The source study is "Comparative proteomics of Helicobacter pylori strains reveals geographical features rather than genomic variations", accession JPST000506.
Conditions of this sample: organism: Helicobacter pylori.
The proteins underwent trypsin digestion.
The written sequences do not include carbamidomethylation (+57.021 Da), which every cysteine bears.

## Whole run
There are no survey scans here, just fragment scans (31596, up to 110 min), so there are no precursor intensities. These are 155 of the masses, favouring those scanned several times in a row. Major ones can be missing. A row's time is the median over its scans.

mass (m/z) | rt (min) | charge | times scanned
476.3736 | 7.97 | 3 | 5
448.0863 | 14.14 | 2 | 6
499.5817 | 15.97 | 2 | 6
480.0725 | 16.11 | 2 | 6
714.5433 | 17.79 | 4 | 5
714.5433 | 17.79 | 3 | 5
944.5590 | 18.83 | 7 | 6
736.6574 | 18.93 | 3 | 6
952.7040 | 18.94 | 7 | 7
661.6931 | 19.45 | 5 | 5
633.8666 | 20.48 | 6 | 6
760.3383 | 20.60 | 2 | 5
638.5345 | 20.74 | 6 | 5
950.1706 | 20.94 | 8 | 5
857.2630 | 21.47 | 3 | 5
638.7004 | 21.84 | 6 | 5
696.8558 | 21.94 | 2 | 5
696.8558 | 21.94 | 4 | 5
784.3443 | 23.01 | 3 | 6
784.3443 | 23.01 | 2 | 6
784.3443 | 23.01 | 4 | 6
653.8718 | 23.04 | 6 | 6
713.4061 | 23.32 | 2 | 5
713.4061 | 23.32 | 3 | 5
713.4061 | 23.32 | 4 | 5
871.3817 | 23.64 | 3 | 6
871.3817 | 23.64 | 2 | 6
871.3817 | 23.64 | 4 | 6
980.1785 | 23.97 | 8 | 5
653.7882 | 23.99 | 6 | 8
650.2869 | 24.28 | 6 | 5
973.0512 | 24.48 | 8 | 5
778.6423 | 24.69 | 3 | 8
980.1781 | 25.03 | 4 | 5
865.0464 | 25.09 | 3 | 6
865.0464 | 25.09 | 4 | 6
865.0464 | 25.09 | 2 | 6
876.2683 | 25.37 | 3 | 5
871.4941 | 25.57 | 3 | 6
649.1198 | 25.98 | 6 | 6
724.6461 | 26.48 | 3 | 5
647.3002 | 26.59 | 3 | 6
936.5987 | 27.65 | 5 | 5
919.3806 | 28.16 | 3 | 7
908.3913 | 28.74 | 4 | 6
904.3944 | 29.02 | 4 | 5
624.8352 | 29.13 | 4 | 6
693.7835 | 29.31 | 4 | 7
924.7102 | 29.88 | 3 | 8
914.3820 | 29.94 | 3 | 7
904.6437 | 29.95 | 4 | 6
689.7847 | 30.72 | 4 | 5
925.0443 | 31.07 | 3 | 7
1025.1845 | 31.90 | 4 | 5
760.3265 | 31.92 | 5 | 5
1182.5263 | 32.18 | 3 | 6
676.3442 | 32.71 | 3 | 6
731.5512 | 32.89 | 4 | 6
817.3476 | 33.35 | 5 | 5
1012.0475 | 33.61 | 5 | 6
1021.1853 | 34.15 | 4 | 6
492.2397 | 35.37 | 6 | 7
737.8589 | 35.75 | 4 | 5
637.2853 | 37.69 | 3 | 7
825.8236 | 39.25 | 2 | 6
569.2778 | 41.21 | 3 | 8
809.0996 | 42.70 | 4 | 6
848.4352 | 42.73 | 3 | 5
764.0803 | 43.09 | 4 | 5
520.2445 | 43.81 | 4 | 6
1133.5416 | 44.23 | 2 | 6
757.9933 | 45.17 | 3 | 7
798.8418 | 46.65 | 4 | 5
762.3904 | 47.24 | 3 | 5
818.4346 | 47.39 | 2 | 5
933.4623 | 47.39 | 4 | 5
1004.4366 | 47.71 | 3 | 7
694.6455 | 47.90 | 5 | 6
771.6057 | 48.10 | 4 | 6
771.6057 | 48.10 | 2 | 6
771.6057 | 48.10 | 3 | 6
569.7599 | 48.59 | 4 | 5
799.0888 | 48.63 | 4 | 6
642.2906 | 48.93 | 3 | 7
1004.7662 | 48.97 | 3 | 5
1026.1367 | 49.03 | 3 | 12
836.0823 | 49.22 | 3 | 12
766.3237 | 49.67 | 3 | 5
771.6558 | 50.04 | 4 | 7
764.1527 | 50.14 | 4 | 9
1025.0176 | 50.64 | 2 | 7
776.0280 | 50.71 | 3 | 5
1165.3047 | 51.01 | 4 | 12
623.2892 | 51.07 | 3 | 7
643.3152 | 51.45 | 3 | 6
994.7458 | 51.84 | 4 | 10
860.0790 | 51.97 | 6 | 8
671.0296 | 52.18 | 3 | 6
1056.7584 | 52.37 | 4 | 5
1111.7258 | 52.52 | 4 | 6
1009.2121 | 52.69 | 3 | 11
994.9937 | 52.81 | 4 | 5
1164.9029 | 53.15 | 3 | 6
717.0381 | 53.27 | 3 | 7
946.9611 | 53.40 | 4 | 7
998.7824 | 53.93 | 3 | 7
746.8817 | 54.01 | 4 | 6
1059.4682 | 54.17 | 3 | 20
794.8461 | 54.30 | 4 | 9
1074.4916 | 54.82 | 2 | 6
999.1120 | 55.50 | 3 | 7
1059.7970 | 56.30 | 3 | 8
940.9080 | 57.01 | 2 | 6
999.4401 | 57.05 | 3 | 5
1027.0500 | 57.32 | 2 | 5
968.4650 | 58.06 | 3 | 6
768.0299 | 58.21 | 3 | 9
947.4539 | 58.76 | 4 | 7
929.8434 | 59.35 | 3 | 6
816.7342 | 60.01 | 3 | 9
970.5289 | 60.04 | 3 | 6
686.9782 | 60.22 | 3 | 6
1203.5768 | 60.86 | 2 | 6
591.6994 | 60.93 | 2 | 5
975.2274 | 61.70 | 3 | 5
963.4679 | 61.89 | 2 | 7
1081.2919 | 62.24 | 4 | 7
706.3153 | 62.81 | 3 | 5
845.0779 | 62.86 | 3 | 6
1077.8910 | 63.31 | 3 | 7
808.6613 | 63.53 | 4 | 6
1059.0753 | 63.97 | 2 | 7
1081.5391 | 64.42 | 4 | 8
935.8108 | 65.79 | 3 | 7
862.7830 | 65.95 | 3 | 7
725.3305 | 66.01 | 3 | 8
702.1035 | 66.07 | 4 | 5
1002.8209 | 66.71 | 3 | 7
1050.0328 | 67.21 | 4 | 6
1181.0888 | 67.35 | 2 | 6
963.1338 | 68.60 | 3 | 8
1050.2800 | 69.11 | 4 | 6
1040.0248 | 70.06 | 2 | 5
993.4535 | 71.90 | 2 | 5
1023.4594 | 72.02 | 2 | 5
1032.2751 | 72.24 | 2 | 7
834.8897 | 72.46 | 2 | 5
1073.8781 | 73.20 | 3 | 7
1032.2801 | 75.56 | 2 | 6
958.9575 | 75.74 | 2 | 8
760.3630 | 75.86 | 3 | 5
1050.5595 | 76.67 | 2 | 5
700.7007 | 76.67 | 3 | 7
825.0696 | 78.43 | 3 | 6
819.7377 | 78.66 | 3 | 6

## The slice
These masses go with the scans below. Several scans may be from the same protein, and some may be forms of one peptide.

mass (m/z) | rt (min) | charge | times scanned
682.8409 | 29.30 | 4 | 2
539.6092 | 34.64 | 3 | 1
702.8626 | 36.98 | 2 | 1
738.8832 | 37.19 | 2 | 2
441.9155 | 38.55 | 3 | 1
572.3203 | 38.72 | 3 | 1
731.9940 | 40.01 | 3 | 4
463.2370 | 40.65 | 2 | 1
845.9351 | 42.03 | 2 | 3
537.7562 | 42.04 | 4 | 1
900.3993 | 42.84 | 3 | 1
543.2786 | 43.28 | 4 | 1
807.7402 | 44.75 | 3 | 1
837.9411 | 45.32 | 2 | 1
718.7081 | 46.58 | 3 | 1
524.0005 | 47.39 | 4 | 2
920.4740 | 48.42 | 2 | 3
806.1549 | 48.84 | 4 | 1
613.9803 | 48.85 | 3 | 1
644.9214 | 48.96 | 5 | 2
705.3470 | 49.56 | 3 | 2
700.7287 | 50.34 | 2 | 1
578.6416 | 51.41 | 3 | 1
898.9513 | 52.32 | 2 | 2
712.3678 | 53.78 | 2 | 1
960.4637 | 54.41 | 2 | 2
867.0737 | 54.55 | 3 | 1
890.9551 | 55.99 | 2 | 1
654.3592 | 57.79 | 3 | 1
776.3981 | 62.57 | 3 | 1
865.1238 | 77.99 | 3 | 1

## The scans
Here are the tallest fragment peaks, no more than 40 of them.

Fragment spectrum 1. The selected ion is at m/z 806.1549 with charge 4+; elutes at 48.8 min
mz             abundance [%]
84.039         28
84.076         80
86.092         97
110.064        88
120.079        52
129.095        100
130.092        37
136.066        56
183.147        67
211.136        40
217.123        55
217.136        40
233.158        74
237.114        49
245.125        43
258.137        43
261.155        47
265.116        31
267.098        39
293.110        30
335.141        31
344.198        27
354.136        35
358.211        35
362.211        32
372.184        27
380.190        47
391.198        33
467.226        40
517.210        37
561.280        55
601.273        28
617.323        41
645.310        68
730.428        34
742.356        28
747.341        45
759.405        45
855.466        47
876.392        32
Fragment assignments: 561.280 -> y5 | 747.341 -> y7 | 876.392 -> y8 | 645.310 -> b5 | 855.466 -> b7 | 130.092 -> y1-NH3 | 372.184 -> y3-NH3 | 617.323 -> a5 | 120.079 -> imm F
Candidate: KYSEHIPFPIFLTYTDTKYEGEGDNQK via the M+1 peak
Confidence: 60%
Protein: a variant or close relative of Chaperone protein HtpG (htpG, P56116), if the peptide is right

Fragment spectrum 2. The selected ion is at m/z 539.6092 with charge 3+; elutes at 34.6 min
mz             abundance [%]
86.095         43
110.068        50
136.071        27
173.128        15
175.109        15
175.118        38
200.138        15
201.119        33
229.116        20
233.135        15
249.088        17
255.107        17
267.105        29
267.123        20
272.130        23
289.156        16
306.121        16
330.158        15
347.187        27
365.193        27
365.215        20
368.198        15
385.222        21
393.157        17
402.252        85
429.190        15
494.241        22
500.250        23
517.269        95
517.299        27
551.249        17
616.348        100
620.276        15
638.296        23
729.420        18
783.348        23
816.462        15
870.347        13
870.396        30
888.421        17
Fragment assignments: 175.118 -> y1 | 289.156 -> y2 | 402.252 -> y3 | 517.269 -> y4 | 616.348 -> y5 | 729.420 -> y6 | 365.215 -> y6++ | 816.462 -> y7 | 365.193 -> b3 | 494.241 -> b4 | 551.249 -> b5 | 638.296 -> b6 | 272.130 -> y2-NH3 | 385.222 -> y3-NH3 | 500.250 -> y4-NH3 | 347.187 -> b3-H2O | 267.123 -> b5-H2O++ | 620.276 -> b6-H2O | 783.348 -> b7-H2O | 870.396 -> b8-H2O | 200.138 -> a2 | 173.128 -> int. SL-CO | 201.119 -> int. SL | 229.116 -> int. DL | 267.105 -> int. HE | 86.095 -> imm L/I
Candidate: NIHEGSYSLVDLNR
Confidence: 99%
Protein: Aspartyl/glutamyl-tRNA(Asn/Gln) amidotransferase subunit B (gatB, O25372)

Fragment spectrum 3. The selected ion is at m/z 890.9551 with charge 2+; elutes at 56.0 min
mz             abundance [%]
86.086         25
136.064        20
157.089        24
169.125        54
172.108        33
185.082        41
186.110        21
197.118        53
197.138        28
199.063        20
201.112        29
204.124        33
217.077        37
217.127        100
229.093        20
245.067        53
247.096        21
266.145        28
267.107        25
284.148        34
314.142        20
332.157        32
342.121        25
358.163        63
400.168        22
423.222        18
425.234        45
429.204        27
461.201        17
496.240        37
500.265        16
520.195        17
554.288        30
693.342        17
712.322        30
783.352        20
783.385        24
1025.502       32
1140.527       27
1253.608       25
Fragment assignments: 496.240 -> y4 | 712.322 -> y6 | 783.352 -> y7 | 1025.502 -> y9 | 1140.527 -> y10 | 1253.608 -> y11 | 332.157 -> b3 | 429.204 -> b4 | 314.142 -> b3-H2O | 358.163 -> int. IDE | 554.288 -> int. PVIDE
Candidate: MLSPVIDELASEYEGK
Confidence: 99%
Protein: Thioredoxin (trxA, P66928)

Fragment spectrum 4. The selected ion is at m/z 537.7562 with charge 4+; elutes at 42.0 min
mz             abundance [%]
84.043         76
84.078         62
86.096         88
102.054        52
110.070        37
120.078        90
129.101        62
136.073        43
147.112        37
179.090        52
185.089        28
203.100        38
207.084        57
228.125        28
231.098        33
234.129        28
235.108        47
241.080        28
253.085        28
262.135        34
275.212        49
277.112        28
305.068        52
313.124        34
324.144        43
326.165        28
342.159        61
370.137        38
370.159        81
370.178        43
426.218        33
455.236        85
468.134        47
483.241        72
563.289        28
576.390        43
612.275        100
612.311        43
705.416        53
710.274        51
Fragment assignments: 147.112 -> y1 | 275.212 -> y2 | 576.390 -> y5 | 705.416 -> y6 | 305.068 -> b2 | 468.134 -> b3 | 710.274 -> b5 | 129.101 -> y1-H2O | 207.084 -> b2-H3PO4 | 370.159 -> b3-H3PO4 | 483.241 -> b4-H3PO4 | 612.275 -> b5-H3PO4 | 231.098 -> int. TE | 84.043 -> imm E-H2O | 86.096 -> imm L/I | 102.054 -> imm E | 110.070 -> imm H | 120.078 -> imm F | 136.073 -> imm Y
Candidate: S(ph)HYIELTEENFESTIKK
Confidence: 95%
Protein: Thioredoxin (trxA, P66928)

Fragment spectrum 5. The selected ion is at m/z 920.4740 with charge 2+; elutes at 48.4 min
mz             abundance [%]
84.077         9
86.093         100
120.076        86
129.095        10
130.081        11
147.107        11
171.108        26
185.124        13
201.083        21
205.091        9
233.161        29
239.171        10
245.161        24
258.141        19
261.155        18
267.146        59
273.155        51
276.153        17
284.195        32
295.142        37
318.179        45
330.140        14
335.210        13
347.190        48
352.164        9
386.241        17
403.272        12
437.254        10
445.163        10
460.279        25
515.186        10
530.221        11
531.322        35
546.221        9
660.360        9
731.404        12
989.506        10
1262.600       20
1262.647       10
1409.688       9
Fragment assignments: 147.107 -> y1 | 276.153 -> y2 | 347.190 -> y3 | 460.279 -> y4 | 531.322 -> y5 | 660.360 -> y6 | 731.404 -> y7 | 989.506 -> y10 | 1262.600 -> y13 | 1409.688 -> y14 | 171.108 -> b2 | 284.195 -> b3 | 130.081 -> y1-NH3 | 258.141 -> y2-H2O | 318.179 -> int. GIF | 330.140 -> int. SGNA | 352.164 -> int. FFG
Candidate: IGIFFGTDSGNAEAIAEK
Confidence: 99%
Protein: Flavodoxin (HG562_05655, A0A086RPY4)

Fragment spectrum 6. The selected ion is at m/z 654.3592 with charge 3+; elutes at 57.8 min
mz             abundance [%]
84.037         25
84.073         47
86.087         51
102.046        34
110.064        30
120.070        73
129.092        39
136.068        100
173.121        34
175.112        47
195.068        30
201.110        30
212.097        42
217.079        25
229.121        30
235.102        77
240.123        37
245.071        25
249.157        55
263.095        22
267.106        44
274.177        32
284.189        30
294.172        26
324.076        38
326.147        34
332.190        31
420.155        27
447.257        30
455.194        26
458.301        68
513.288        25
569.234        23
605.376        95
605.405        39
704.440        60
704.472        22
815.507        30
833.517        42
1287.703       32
Fragment assignments: 175.112 -> y1 | 274.177 -> y2 | 458.301 -> y4 | 605.376 -> y5 | 704.440 -> y6 | 833.517 -> y7 | 1287.703 -> y11 | 284.189 -> b3 | 447.257 -> b4 | 815.507 -> y7-H2O | 326.147 -> int. NPN | 332.190 -> int. FAL
Candidate: LGIYINPNNEEVFALVR
Confidence: 99%
Protein: Tumor necrosis factor alpha-inducing protein (AA977_02720, A0A1A9HEG3)

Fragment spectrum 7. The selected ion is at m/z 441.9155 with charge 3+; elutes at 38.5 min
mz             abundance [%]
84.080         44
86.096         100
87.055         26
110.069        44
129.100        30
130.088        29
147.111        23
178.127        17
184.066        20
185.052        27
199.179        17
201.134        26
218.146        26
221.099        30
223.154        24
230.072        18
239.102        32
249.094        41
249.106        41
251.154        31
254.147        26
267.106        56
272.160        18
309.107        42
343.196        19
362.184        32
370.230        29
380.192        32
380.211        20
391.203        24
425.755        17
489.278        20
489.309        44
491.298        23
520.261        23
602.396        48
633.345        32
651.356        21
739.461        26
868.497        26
Fragment assignments: 147.111 -> y1 | 218.146 -> y2 | 489.309 -> y5 | 602.396 -> y6 | 739.461 -> y7 | 370.230 -> y7++ | 868.497 -> y8 | 491.298 -> y9++ | 230.072 -> b2 | 129.100 -> y1-H2O | 130.088 -> y1-NH3 | 425.755 -> y8-H2O++ | 87.055 -> a1 | 272.160 -> int. LGT | 343.196 -> int. GTIA | 362.184 -> int. IEH-H2O | 380.192 -> int. IEH | 84.080 -> imm K-NH3 | 86.096 -> imm L/I | 110.069 -> imm H
Candidate: NDLIEHLGTIAK
Confidence: 99%
Protein: Chaperone protein HtpG (htpG, P56116)

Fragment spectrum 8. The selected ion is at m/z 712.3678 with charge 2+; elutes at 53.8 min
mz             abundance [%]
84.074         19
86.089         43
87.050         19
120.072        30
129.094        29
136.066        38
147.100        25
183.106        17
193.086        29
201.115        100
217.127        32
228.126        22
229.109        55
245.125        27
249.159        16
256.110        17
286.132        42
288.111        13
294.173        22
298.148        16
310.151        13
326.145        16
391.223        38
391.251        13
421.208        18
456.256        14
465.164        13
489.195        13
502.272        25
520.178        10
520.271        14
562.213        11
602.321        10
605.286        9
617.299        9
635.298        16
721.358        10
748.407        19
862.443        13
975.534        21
Fragment assignments: 294.173 -> y2 | 391.223 -> y3 | 520.271 -> y4 | 635.298 -> y5 | 748.407 -> y6 | 862.443 -> y7 | 975.534 -> y8 | 229.109 -> b2 | 286.132 -> b3 | 502.272 -> y4-H2O | 617.299 -> y5-H2O | 201.115 -> a2 | 489.195 -> int. DEPF
Candidate: DLGYLNLDEPFK
Confidence: 99%
Protein: a variant or close relative of Leucine--tRNA ligase (leuS, Q9ZJ63)

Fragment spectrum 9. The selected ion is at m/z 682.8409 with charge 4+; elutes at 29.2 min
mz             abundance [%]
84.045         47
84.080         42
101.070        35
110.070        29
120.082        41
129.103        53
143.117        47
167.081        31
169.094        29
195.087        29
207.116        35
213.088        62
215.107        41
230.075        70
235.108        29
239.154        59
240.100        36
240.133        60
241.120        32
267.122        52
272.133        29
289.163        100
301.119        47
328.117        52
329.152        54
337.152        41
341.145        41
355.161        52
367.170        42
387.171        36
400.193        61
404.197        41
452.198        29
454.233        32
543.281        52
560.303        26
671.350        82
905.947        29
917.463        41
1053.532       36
Fragment assignments: 289.163 -> y2 | 404.197 -> y3 | 560.303 -> y4 | 917.463 -> y7 | 671.350 -> y11++ | 215.107 -> b2 | 329.152 -> b3 | 400.193 -> b4 | 272.133 -> y2-NH3 | 387.171 -> y3-NH3 | 543.281 -> y4-NH3 | 301.119 -> int. DNA | 328.117 -> int. DPD | 84.045 -> imm Q-NH3 | 84.080 -> imm K-NH3 | 101.070 -> imm Q | 120.082 -> imm F
Candidate: VDNAVASFDPDQKPIVDKNDRDNR
Confidence: 85%
Protein: a variant or close relative of Cag pathogenicity island protein (cagA, Q8KZI6)

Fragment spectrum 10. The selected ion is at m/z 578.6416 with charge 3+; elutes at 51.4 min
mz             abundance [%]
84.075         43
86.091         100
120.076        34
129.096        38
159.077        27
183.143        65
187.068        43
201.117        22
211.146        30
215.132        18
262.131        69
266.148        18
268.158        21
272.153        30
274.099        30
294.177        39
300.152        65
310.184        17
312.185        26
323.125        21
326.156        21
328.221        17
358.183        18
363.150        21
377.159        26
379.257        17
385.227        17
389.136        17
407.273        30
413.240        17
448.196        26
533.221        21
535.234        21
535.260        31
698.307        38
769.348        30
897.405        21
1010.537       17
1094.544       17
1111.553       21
Fragment assignments: 262.131 -> y2 | 377.159 -> y3 | 448.196 -> y4 | 535.234 -> y5 | 698.307 -> y6 | 769.348 -> y7 | 897.405 -> y8 | 1111.553 -> y10 | 187.068 -> b2 | 300.152 -> b3 | 413.240 -> b4 | 159.077 -> a2 | 272.153 -> a3 | 274.099 -> int. SAD | 294.177 -> int. PIT-H2O | 312.185 -> int. PIT | 328.221 -> int. ITI
Candidate: DALIPITIQAYSADDK
Confidence: 99%
Protein: Cytochrome c oxidase accessory protein CcoG (ccoG, A0AAW9KPD9)

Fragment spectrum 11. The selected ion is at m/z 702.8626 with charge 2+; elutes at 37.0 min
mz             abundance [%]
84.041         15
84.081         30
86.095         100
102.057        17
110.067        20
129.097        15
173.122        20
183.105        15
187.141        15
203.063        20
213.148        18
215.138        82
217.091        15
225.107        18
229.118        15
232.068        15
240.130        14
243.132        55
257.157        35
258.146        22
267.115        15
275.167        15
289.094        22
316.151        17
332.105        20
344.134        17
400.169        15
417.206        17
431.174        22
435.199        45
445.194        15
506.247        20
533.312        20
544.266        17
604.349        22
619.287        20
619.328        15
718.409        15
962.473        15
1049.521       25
Fragment assignments: 275.167 -> y2 | 435.199 -> y3 | 506.247 -> y4 | 619.328 -> y5 | 718.409 -> y6 | 962.473 -> y8 | 1049.521 -> y9 | 243.132 -> b2 | 258.146 -> y2-NH3 | 215.138 -> a2 | 229.118 -> int. EV | 316.151 -> int. LSD | 445.194 -> int. ELSD | 84.081 -> imm K-NH3 | 86.095 -> imm L/I | 102.057 -> imm E
Candidate: IELSDEVLACQK
Confidence: 99%
Protein: a variant or close relative of Elongation factor Ts (tsf, P55975)

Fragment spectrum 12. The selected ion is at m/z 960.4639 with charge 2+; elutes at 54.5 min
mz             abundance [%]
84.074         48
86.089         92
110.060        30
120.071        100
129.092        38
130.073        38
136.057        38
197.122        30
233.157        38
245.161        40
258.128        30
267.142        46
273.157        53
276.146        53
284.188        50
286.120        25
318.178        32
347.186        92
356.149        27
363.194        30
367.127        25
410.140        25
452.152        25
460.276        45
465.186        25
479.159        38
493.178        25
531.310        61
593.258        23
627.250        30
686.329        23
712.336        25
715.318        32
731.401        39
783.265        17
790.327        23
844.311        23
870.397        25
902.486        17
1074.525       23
Relative to scan 5, the neutral mass is about 79.98 Da heavier. Shared peaks include that scan's b3, y2, y3, y4, y5 and y7.
Fragment assignments: 276.146 -> y2 | 347.186 -> y3 | 460.276 -> y4 | 531.310 -> y5 | 731.401 -> y7 | 902.486 -> y9 | 284.188 -> b3 | 318.178 -> int. GIF
Candidate: IGIFFGT(ph)DSGNAEAIAEK
Confidence: 60%
Other candidates: IGIFFGTDS(ph)GNAEAIAEK - 30%
Localization is not certain.
Protein: Flavodoxin (HG562_05655, A0A086RPY4)

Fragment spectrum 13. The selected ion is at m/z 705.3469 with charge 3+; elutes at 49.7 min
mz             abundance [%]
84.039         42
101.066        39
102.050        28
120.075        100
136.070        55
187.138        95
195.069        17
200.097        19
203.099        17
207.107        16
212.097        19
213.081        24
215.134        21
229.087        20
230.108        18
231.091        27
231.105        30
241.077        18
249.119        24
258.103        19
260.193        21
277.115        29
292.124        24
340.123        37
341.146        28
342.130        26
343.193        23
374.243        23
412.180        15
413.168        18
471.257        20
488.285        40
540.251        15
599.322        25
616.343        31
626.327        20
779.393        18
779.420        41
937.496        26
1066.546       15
Fragment assignments: 260.193 -> y2 | 374.243 -> y3 | 488.285 -> y4 | 616.343 -> y5 | 779.393 -> y6 | 937.496 -> y8 | 1066.546 -> y9 | 215.134 -> b2 | 343.193 -> b3 | 471.257 -> y4-NH3 | 599.322 -> y5-NH3 | 626.327 -> b6-H2O | 187.138 -> a2
Candidate: TLQTEAQEFESAYQNNLK
Confidence: 99%
Protein: M3 family oligoendopeptidase (F7218_01730, A0A7K1NZH6)

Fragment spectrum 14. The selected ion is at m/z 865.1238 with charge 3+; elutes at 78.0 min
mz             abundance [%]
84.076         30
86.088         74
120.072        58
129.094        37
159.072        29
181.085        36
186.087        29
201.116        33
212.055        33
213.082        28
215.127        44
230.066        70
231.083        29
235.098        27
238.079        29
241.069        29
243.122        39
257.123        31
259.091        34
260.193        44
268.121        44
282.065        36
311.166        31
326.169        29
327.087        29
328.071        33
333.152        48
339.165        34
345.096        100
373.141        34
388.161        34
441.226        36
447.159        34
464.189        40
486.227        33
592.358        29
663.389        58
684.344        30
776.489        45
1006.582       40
Fragment assignments: 260.193 -> y2 | 592.358 -> y5 | 663.389 -> y6 | 776.489 -> y7 | 1006.582 -> y9 | 345.096 -> b3 | 327.087 -> b3-H2O | 328.071 -> b3-NH3 | 373.141 -> int. EEN | 486.227 -> int. LEEN
Candidate: DNDFVLSPTLEENITEIAANFIK
Confidence: 90%
Protein: Proline--tRNA ligase (proS, P56124)

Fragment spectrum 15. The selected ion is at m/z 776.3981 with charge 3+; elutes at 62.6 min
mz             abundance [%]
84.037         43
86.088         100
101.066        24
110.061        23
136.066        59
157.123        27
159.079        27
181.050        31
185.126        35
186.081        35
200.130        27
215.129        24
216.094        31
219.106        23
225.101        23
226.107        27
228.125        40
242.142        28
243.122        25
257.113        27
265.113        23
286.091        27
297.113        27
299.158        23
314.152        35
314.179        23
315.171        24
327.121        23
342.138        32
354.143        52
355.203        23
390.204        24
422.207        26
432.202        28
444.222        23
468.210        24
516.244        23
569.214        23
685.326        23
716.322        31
Fragment assignments: no assignments
Candidate: no confident match

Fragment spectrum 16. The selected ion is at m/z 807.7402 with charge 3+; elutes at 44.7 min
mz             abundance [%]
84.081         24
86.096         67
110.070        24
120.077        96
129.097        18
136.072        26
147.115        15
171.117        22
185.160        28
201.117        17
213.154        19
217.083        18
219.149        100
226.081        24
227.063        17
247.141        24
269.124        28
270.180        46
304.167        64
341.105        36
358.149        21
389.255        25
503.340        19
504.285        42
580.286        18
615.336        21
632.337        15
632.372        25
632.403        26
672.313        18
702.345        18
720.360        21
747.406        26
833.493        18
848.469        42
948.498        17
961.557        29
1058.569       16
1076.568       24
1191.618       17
Fragment assignments: 147.115 -> y1 | 503.340 -> y4 | 632.372 -> y5 | 747.406 -> y6 | 848.469 -> y7 | 961.557 -> y8 | 1076.568 -> y9 | 1191.618 -> y10 | 247.141 -> b2 | 304.167 -> b3 | 615.336 -> y5-NH3 | 1058.569 -> y9-H2O | 120.077 -> a1 | 219.149 -> a2 | 171.117 -> int. GL | 217.083 -> int. TD | 270.180 -> int. VGL | 84.081 -> imm K-NH3 | 86.096 -> imm L/I
Candidate: FVGLVIDEDNQDDLTDERISK
Confidence: 99%
Protein: Flavodoxin (HG562_05655, A0A086RPY4)

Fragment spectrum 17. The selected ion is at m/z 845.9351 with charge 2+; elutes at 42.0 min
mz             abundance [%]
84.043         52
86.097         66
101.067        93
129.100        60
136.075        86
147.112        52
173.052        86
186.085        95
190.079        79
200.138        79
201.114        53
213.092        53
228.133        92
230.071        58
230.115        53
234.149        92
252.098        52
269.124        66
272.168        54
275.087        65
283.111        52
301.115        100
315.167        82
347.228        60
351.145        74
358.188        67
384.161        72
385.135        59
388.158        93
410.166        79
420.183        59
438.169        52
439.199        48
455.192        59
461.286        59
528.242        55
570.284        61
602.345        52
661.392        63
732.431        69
Fragment assignments: 147.112 -> y1 | 234.149 -> y2 | 347.228 -> y3 | 461.286 -> y4 | 661.392 -> y6 | 732.431 -> y7 | 173.052 -> b2 | 301.115 -> b3 | 129.100 -> y1-H2O | 283.111 -> b3-H2O | 384.161 -> b4-H2O | 385.135 -> b4-NH3 | 455.192 -> b5-H2O | 315.167 -> int. SIN | 84.043 -> imm Q-NH3 | 86.097 -> imm L/I
Candidate: DGQTAVCNLASINLSK
Confidence: 99%
Protein: Ribonucleoside-diphosphate reductase subunit alpha (nrdA, Q9ZLF9)

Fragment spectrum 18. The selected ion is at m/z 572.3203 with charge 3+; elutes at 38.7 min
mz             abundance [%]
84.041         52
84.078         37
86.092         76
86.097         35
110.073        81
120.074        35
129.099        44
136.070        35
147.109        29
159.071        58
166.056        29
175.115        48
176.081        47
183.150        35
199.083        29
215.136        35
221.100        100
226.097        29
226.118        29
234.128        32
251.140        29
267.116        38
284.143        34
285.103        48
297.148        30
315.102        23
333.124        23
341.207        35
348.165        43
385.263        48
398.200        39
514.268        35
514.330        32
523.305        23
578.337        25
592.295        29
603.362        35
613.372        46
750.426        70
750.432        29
Fragment assignments: 175.115 -> y1 | 385.263 -> y3 | 613.372 -> y5 | 750.426 -> y6 | 523.305 -> y14+++ | 285.103 -> b2 | 398.200 -> b3 | 603.362 -> b6-CH4SO | 86.097 -> imm L/I | 110.073 -> imm H
Candidate: M(ox)HLVGLANIHVEPLR
Confidence: 90%
Protein: Lipoprotein (F7218_02550, A0A7K1NZE4)

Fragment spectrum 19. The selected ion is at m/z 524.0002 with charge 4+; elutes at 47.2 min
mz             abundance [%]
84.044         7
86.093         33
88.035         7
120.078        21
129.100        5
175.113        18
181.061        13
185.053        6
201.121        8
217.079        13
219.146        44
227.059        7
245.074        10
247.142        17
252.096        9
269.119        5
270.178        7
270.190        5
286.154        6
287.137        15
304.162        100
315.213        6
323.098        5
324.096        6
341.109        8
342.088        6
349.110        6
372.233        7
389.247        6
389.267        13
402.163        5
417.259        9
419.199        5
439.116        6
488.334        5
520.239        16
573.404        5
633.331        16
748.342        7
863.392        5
Compared with scan 16, the neutral mass is about 328.23 Da lighter. Recurring here: scan 16's b2 and b3. Shifted by that mass: that scan's y4 to 175.113 (y1 here), y7 to 520.239 (y4 here), y8 to 633.331 (y5 here), y9 to 748.342 (y6 here), y10 to 863.392 (y7 here).
Fragment assignments: 175.113 -> y1 | 419.199 -> y3 | 520.239 -> y4 | 633.331 -> y5 | 748.342 -> y6 | 863.392 -> y7 | 247.142 -> b2 | 304.162 -> b3 | 417.259 -> b4 | 287.137 -> y2-NH3 | 402.163 -> y3-NH3 | 286.154 -> b3-H2O | 219.146 -> a2 | 217.079 -> int. TD | 245.074 -> int. DE | 270.178 -> int. VGL | 84.044 -> imm E-H2O | 120.078 -> imm F
Candidate: FVGLVIDEDNQDDLTDER
Confidence: 99%
Protein: Flavodoxin (HG562_05655, A0A086RPY4)

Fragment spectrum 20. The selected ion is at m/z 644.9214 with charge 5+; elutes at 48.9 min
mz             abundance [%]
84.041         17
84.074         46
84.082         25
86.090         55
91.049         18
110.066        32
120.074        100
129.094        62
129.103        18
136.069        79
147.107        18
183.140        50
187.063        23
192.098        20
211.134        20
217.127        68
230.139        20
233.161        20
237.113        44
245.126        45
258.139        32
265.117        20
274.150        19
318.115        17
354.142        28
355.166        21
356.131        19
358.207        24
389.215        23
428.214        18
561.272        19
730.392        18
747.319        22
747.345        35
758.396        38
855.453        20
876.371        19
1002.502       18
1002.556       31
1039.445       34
Fragment assignments: 147.107 -> y1 | 389.215 -> y3 | 561.272 -> y5 | 747.319 -> y7 | 876.371 -> y8 | 1039.445 -> y9 | 758.396 -> b6 | 855.453 -> b7 | 428.214 -> b7++ | 1002.502 -> b8 | 129.103 -> y1-H2O | 258.139 -> y2-NH3 | 274.150 -> b2-H2O | 730.392 -> a6 | 354.142 -> int. SEH | 358.207 -> int. IPF | 84.082 -> imm K-NH3
Candidate: KYSEHIPFPIFLTYTDTKYEGEGDNQK
Confidence: 90%
Protein: a variant or close relative of Chaperone protein HtpG (htpG, P56116)

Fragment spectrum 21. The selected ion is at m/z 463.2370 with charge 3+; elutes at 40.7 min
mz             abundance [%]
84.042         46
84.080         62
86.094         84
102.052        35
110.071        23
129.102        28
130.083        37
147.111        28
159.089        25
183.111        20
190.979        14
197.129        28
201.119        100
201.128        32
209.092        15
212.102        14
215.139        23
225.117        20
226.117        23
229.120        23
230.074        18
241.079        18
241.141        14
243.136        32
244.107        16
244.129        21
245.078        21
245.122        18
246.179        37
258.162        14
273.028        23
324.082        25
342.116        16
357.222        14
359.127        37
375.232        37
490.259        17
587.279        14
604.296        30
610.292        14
Fragment assignments: 147.111 -> y1 | 246.179 -> y2 | 375.232 -> y3 | 490.259 -> y4 | 604.296 -> y5 | 243.136 -> b2 | 129.102 -> y1-H2O | 130.083 -> y1-NH3 | 357.222 -> y3-H2O | 587.279 -> y5-NH3 | 225.117 -> b2-H2O | 102.052 -> a1 | 215.139 -> a2 | 359.127 -> int. NDE | 84.042 -> imm E-H2O | 84.080 -> imm K-NH3 | 86.094 -> imm L/I
Candidate: ELGLEEINDEVK
Confidence: 99%
Protein: a variant or close relative of Chaperone protein HtpG (htpG, P56116)

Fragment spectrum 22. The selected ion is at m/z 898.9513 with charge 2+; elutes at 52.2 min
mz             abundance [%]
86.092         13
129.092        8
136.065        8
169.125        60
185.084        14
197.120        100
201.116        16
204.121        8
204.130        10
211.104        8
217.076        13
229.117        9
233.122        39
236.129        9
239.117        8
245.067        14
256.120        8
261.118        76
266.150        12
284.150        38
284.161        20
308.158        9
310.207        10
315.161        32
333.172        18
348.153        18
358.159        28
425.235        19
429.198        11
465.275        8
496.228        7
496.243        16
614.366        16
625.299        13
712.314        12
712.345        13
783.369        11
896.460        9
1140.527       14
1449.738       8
Against scan 3, the neutral mass is about 15.99 Da heavier. Recurring here: that scan's y4, y6, y7 and y10. Moved by the same mass: scan 3's b3 to 348.153.
Fragment assignments: 204.130 -> y2 | 333.172 -> y3 | 496.243 -> y4 | 625.299 -> y5 | 712.314 -> y6 | 783.369 -> y7 | 896.460 -> y8 | 1140.527 -> y10 | 1449.738 -> y13 | 261.118 -> b2 | 348.153 -> b3 | 315.161 -> y3-H2O | 284.161 -> b3-CH4SO | 358.159 -> int. IDE | 425.235 -> int. PVID | 429.198 -> int. DELA
Candidate: M(ox)LSPVIDELASEYEGK
Confidence: 99%
Protein: Thioredoxin (trxA, P66928)

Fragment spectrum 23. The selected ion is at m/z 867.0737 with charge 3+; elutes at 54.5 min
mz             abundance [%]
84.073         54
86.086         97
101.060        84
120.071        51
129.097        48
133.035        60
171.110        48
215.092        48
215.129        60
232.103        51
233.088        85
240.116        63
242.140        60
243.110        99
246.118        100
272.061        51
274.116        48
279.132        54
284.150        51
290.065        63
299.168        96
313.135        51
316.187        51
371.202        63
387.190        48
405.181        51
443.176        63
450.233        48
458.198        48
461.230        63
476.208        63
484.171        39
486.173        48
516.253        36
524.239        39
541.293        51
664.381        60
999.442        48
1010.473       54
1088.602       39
Fragment assignments: 450.233 -> y4 | 1010.473 -> y9 | 171.110 -> b2 | 299.168 -> b3 | 541.293 -> b5
Candidate: GLQLECINCLECVDACTITMAK
Confidence: 90%
Protein: Cytochrome c oxidase accessory protein CcoG (ccoG, A0AAW9KPD9)

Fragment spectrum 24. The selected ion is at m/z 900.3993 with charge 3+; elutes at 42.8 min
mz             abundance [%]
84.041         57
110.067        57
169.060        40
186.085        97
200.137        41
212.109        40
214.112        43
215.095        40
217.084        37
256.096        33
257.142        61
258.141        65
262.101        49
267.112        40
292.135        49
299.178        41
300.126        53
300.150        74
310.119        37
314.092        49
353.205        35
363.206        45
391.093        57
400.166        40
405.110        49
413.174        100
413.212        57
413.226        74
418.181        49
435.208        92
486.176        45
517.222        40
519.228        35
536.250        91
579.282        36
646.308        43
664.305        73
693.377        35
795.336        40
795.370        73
Fragment assignments: 435.208 -> y3 | 536.250 -> y4 | 664.305 -> y5 | 795.336 -> y6 | 186.085 -> b2 | 300.126 -> b3 | 413.212 -> b4 | 258.141 -> y2-NH3 | 418.181 -> y3-NH3 | 519.228 -> y4-NH3 | 646.308 -> y5-H2O | 169.060 -> b2-NH3 | 391.093 -> int. CDD | 405.110 -> int. DEC
Candidate: NANLVDECVVACDDESIMQTCQK
Confidence: 90%
Protein: 3-deoxy-manno-octulosonate cytidylyltransferase (kdsB, O25016)

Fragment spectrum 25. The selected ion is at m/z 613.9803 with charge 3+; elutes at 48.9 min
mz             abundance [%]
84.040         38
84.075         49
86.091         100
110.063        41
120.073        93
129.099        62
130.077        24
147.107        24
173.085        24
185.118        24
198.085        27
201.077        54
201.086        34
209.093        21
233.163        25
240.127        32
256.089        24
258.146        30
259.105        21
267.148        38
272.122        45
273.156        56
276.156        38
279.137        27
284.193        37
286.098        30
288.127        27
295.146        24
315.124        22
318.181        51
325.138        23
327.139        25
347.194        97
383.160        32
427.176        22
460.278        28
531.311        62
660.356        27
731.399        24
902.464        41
The same neutral mass as scan 5, at another charge and at about the same time. Recurring here: scan 5's b3, y1, y2, y3, y4, y5, y6 and y7.
Fragment assignments: 147.107 -> y1 | 276.156 -> y2 | 347.194 -> y3 | 460.278 -> y4 | 531.311 -> y5 | 660.356 -> y6 | 731.399 -> y7 | 902.464 -> y9 | 284.193 -> b3 | 129.099 -> y1-H2O | 258.146 -> y2-H2O | 259.105 -> int. SGN | 272.122 -> int. AEA | 318.181 -> int. GIF
Candidate: IGIFFGTDSGNAEAIAEK
Confidence: 99%
Protein: Flavodoxin (HG562_05655, A0A086RPY4)

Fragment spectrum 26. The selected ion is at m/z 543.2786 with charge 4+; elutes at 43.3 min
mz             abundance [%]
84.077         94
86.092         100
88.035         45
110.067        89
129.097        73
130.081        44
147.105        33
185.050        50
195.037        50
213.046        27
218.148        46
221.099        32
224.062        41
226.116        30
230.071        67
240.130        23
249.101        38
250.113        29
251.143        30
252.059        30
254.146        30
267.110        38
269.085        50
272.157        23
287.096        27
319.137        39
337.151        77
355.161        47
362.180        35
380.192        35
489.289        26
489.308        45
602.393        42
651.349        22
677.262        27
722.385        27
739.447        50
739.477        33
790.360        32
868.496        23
Against scan 7, this peptide measures about 846.36 Da heavier. Recurring here: that scan's y2, y5, y6, y7 and y8.
Fragment assignments: 218.148 -> y2 | 489.308 -> y5 | 602.393 -> y6 | 739.447 -> y7 | 868.496 -> y8 | 230.071 -> b2 | 287.096 -> b3 | 213.046 -> b2-NH3 | 269.085 -> b3-H2O | 254.146 -> int. LGT-H2O | 272.157 -> int. LGT | 362.180 -> int. IEH-H2O | 380.192 -> int. IEH
Candidate: DNGIGM(ox)DKNDLIEHLGTIAK
Confidence: 90%
Protein: Chaperone protein HtpG (htpG, P56116)

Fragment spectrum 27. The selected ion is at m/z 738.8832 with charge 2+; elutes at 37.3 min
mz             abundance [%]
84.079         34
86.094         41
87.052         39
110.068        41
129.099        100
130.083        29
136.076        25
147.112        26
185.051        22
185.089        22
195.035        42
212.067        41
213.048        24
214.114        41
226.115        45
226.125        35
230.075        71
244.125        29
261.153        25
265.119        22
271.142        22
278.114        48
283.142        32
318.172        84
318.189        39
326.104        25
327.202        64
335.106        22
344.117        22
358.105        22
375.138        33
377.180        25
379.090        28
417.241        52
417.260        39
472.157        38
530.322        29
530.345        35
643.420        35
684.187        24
Fragment assignments: 147.112 -> y1 | 261.153 -> y2 | 318.172 -> y3 | 417.241 -> y4 | 530.322 -> y5 | 230.075 -> b2 | 344.117 -> b3 | 129.099 -> y1-H2O | 130.083 -> y1-NH3 | 244.125 -> y2-NH3 | 212.067 -> b2-H2O | 213.048 -> b2-NH3 | 326.104 -> b3-H2O | 271.142 -> int. VGN | 327.202 -> int. NVL | 377.180 -> int. YNV | 84.079 -> imm K-NH3 | 86.094 -> imm L/I | 87.052 -> imm N | 136.076 -> imm Y
Candidate: DNNNYNVLIVGNK
Confidence: 99%
Protein: Phosphoribosylamine--glycine ligase (purD, Q9ZK07)

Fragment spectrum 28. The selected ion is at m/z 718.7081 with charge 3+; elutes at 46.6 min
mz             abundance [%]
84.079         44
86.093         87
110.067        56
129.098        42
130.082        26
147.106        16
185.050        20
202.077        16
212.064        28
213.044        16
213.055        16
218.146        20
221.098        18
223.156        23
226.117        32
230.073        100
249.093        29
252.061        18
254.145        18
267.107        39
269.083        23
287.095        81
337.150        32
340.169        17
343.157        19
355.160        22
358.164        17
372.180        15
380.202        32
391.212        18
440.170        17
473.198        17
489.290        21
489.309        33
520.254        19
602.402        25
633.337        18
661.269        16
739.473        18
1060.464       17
Against scan 26, the neutral mass is about 15.98 Da lighter. Shared peaks include that scan's b2, b3, y2, y5 and y6.
Fragment assignments: 218.146 -> y2 | 489.309 -> y5 | 602.402 -> y6 | 739.473 -> y7 | 230.073 -> b2 | 287.095 -> b3 | 473.198 -> b9++ | 1060.464 -> b10 | 130.082 -> y1-NH3 | 212.064 -> b2-H2O | 213.055 -> b2-NH3 | 269.083 -> b3-H2O | 440.170 -> b5-NH3 | 202.077 -> a2 | 343.157 -> int. NDL | 84.079 -> imm K-NH3
Candidate: DNGIGMDKNDLIEHLGTIAK
Confidence: 90%
Protein: Chaperone protein HtpG (htpG, P56116)

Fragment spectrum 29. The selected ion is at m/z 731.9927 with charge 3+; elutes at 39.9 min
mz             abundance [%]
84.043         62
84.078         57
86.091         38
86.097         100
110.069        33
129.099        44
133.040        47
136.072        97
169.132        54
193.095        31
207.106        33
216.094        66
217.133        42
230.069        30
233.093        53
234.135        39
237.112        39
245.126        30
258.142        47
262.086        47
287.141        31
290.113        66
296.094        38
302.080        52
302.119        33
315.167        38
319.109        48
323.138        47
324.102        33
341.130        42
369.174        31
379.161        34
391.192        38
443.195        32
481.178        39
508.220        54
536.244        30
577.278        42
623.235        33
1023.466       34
Fragment assignments: 1023.466 -> y9 | 84.043 -> imm E-H2O | 84.078 -> imm K-NH3 | 86.097 -> imm L/I | 133.040 -> imm C(cam)
Candidate: DAIYSGAVAYCSETCLNDKG
Confidence: 60%
Protein: Prokaryotic metallothionein family protein (B0X41_00515, A0A2T6T3T8), if the peptide is right

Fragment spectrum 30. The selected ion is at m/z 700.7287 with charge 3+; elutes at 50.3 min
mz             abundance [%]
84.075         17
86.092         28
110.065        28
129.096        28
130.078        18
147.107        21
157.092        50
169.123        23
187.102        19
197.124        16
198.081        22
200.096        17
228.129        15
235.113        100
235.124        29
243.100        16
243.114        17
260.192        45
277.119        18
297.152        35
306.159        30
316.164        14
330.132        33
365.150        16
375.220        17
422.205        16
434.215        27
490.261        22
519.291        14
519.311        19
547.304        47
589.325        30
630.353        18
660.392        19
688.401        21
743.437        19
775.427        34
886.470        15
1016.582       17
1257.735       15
Fragment assignments: 260.192 -> y2 | 375.220 -> y3 | 490.261 -> y4 | 589.325 -> y5 | 688.401 -> y6 | 775.427 -> y7 | 1016.582 -> y9 | 1257.735 -> y11 | 157.092 -> b2 | 228.129 -> b3 | 886.470 -> y8-NH3 | 422.205 -> b5-NH3 | 243.114 -> int. GAN | 306.159 -> int. PHA | 330.132 -> int. VDD | 434.215 -> int. PHAQ | 547.304 -> int. PHAQI | 660.392 -> int. PHAQIL
Candidate: VGANPVPHAQILQSVVDDLK
Confidence: 99%
Protein: Lipoprotein (F7218_02550, A0A7K1NZE4)

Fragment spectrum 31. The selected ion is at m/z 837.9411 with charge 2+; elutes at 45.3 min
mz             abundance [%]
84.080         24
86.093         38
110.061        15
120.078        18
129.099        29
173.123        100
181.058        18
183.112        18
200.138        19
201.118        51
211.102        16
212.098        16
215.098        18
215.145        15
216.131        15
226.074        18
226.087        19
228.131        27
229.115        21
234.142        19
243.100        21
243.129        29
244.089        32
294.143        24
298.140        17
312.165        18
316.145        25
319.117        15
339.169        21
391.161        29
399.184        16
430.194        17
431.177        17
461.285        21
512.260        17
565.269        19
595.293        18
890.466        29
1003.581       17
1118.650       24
Fragment assignments: 234.142 -> y2 | 461.285 -> y4 | 890.466 -> y8 | 1003.581 -> y9 | 201.118 -> b2 | 216.131 -> y2-H2O | 183.112 -> b2-H2O | 312.165 -> b3-H2O | 173.123 -> a2 | 430.194 -> int. SDVQ | 431.177 -> int. DLSD | 84.080 -> imm K-NH3
Candidate: SLENLDLSDVQNISK
Confidence: 45%
Other candidates: SLENLDISDVQNISK - 45%
Mass alone cannot separate the I and L versions.
Protein: Sialidase (A0A2Z2PB98)

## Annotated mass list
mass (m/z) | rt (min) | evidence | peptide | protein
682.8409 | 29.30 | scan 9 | VDNAVASFDPDQKPIVDKNDRDNR | a variant or close relative of cagA
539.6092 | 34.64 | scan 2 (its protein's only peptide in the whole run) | NIHEGSYSLVDLNR | gatB (rests on one peptide)
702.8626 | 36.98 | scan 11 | IELSDEVLACQK | a variant or close relative of tsf
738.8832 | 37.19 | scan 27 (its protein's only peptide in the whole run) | DNNNYNVLIVGNK | purD (rests on one peptide)
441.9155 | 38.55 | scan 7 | NDLIEHLGTIAK | htpG
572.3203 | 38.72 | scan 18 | M(ox)HLVGLANIHVEPLR | Lipoprotein (A0A7K1NZE4)
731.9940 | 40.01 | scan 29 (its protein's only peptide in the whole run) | DAIYSGAVAYCSETCLNDKG (uncertain) | Prokaryotic metallothionein family protein (A0A2T6T3T8), if the peptide is right (rests on one peptide)
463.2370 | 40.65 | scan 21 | ELGLEEINDEVK | a variant or close relative of htpG
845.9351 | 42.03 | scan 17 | DGQTAVCNLASINLSK | nrdA
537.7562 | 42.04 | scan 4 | S(ph)HYIELTEENFESTIKK | trxA
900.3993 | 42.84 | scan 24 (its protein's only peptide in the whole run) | NANLVDECVVACDDESIMQTCQK | kdsB (rests on one peptide)
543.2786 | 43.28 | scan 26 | DNGIGM(ox)DKNDLIEHLGTIAK | htpG
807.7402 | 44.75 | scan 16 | FVGLVIDEDNQDDLTDERISK | Flavodoxin (A0A086RPY4)
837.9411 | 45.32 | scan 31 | SLENLDLSDVQNISK (I or L uncertain) | Sialidase (A0A2Z2PB98)
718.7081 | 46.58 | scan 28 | DNGIGMDKNDLIEHLGTIAK | htpG
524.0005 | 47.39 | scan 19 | FVGLVIDEDNQDDLTDER | Flavodoxin (A0A086RPY4)
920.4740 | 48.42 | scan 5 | IGIFFGTDSGNAEAIAEK | Flavodoxin (A0A086RPY4)
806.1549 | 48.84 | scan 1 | KYSEHIPFPIFLTYTDTKYEGEGDNQK via the M+1 peak (uncertain) | a variant or close relative of htpG, if the peptide is right
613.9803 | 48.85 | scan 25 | IGIFFGTDSGNAEAIAEK | Flavodoxin (A0A086RPY4)
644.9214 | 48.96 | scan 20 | KYSEHIPFPIFLTYTDTKYEGEGDNQK | a variant or close relative of htpG
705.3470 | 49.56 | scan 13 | TLQTEAQEFESAYQNNLK | M3 family oligoendopeptidase (A0A7K1NZH6)
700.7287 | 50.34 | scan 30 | VGANPVPHAQILQSVVDDLK | Lipoprotein (A0A7K1NZE4)
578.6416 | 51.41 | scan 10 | DALIPITIQAYSADDK | ccoG
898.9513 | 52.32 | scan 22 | M(ox)LSPVIDELASEYEGK | trxA
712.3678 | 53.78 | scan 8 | DLGYLNLDEPFK | a variant or close relative of leuS
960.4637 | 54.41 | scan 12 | IGIFFGT(ph)DSGNAEAIAEK (site uncertain) | Flavodoxin (A0A086RPY4)
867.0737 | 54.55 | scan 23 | GLQLECINCLECVDACTITMAK | ccoG
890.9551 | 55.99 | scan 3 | MLSPVIDELASEYEGK | trxA
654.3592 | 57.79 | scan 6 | LGIYINPNNEEVFALVR | Tumor necrosis factor alpha-inducing protein (A0A1A9HEG3)
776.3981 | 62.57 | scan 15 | no label | -
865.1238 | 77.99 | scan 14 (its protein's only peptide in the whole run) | DNDFVLSPTLEENITEIAANFIK | proS (rests on one peptide)

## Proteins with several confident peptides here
- Scans 3, 4 and 22: 2 peptides of Thioredoxin (trxA, P66928). These scans cover residues 2-18 and 35-50 of its 106 residues.
- Scans 5, 12, 16, 19 and 25: 3 peptides of Flavodoxin (HG562_05655, A0A086RPY4). These scans cover residues 4-21 and 134-154 of its 164 residues.
- Scans 7, 20, 21, 26 and 28: 4 peptides of Chaperone protein HtpG (htpG, P56116) or of its close relatives. Scan 1 may belong here too.
- Scans 10 and 23: 2 peptides of Cytochrome c oxidase accessory protein CcoG (ccoG, A0AAW9KPD9). These scans cover residues 268-289 and 427-442 of its 458 residues.
- Scans 18 and 30: 2 peptides of Lipoprotein (F7218_02550, A0A7K1NZE4). These scans cover residues 41-60 and 106-120 of its 271 residues.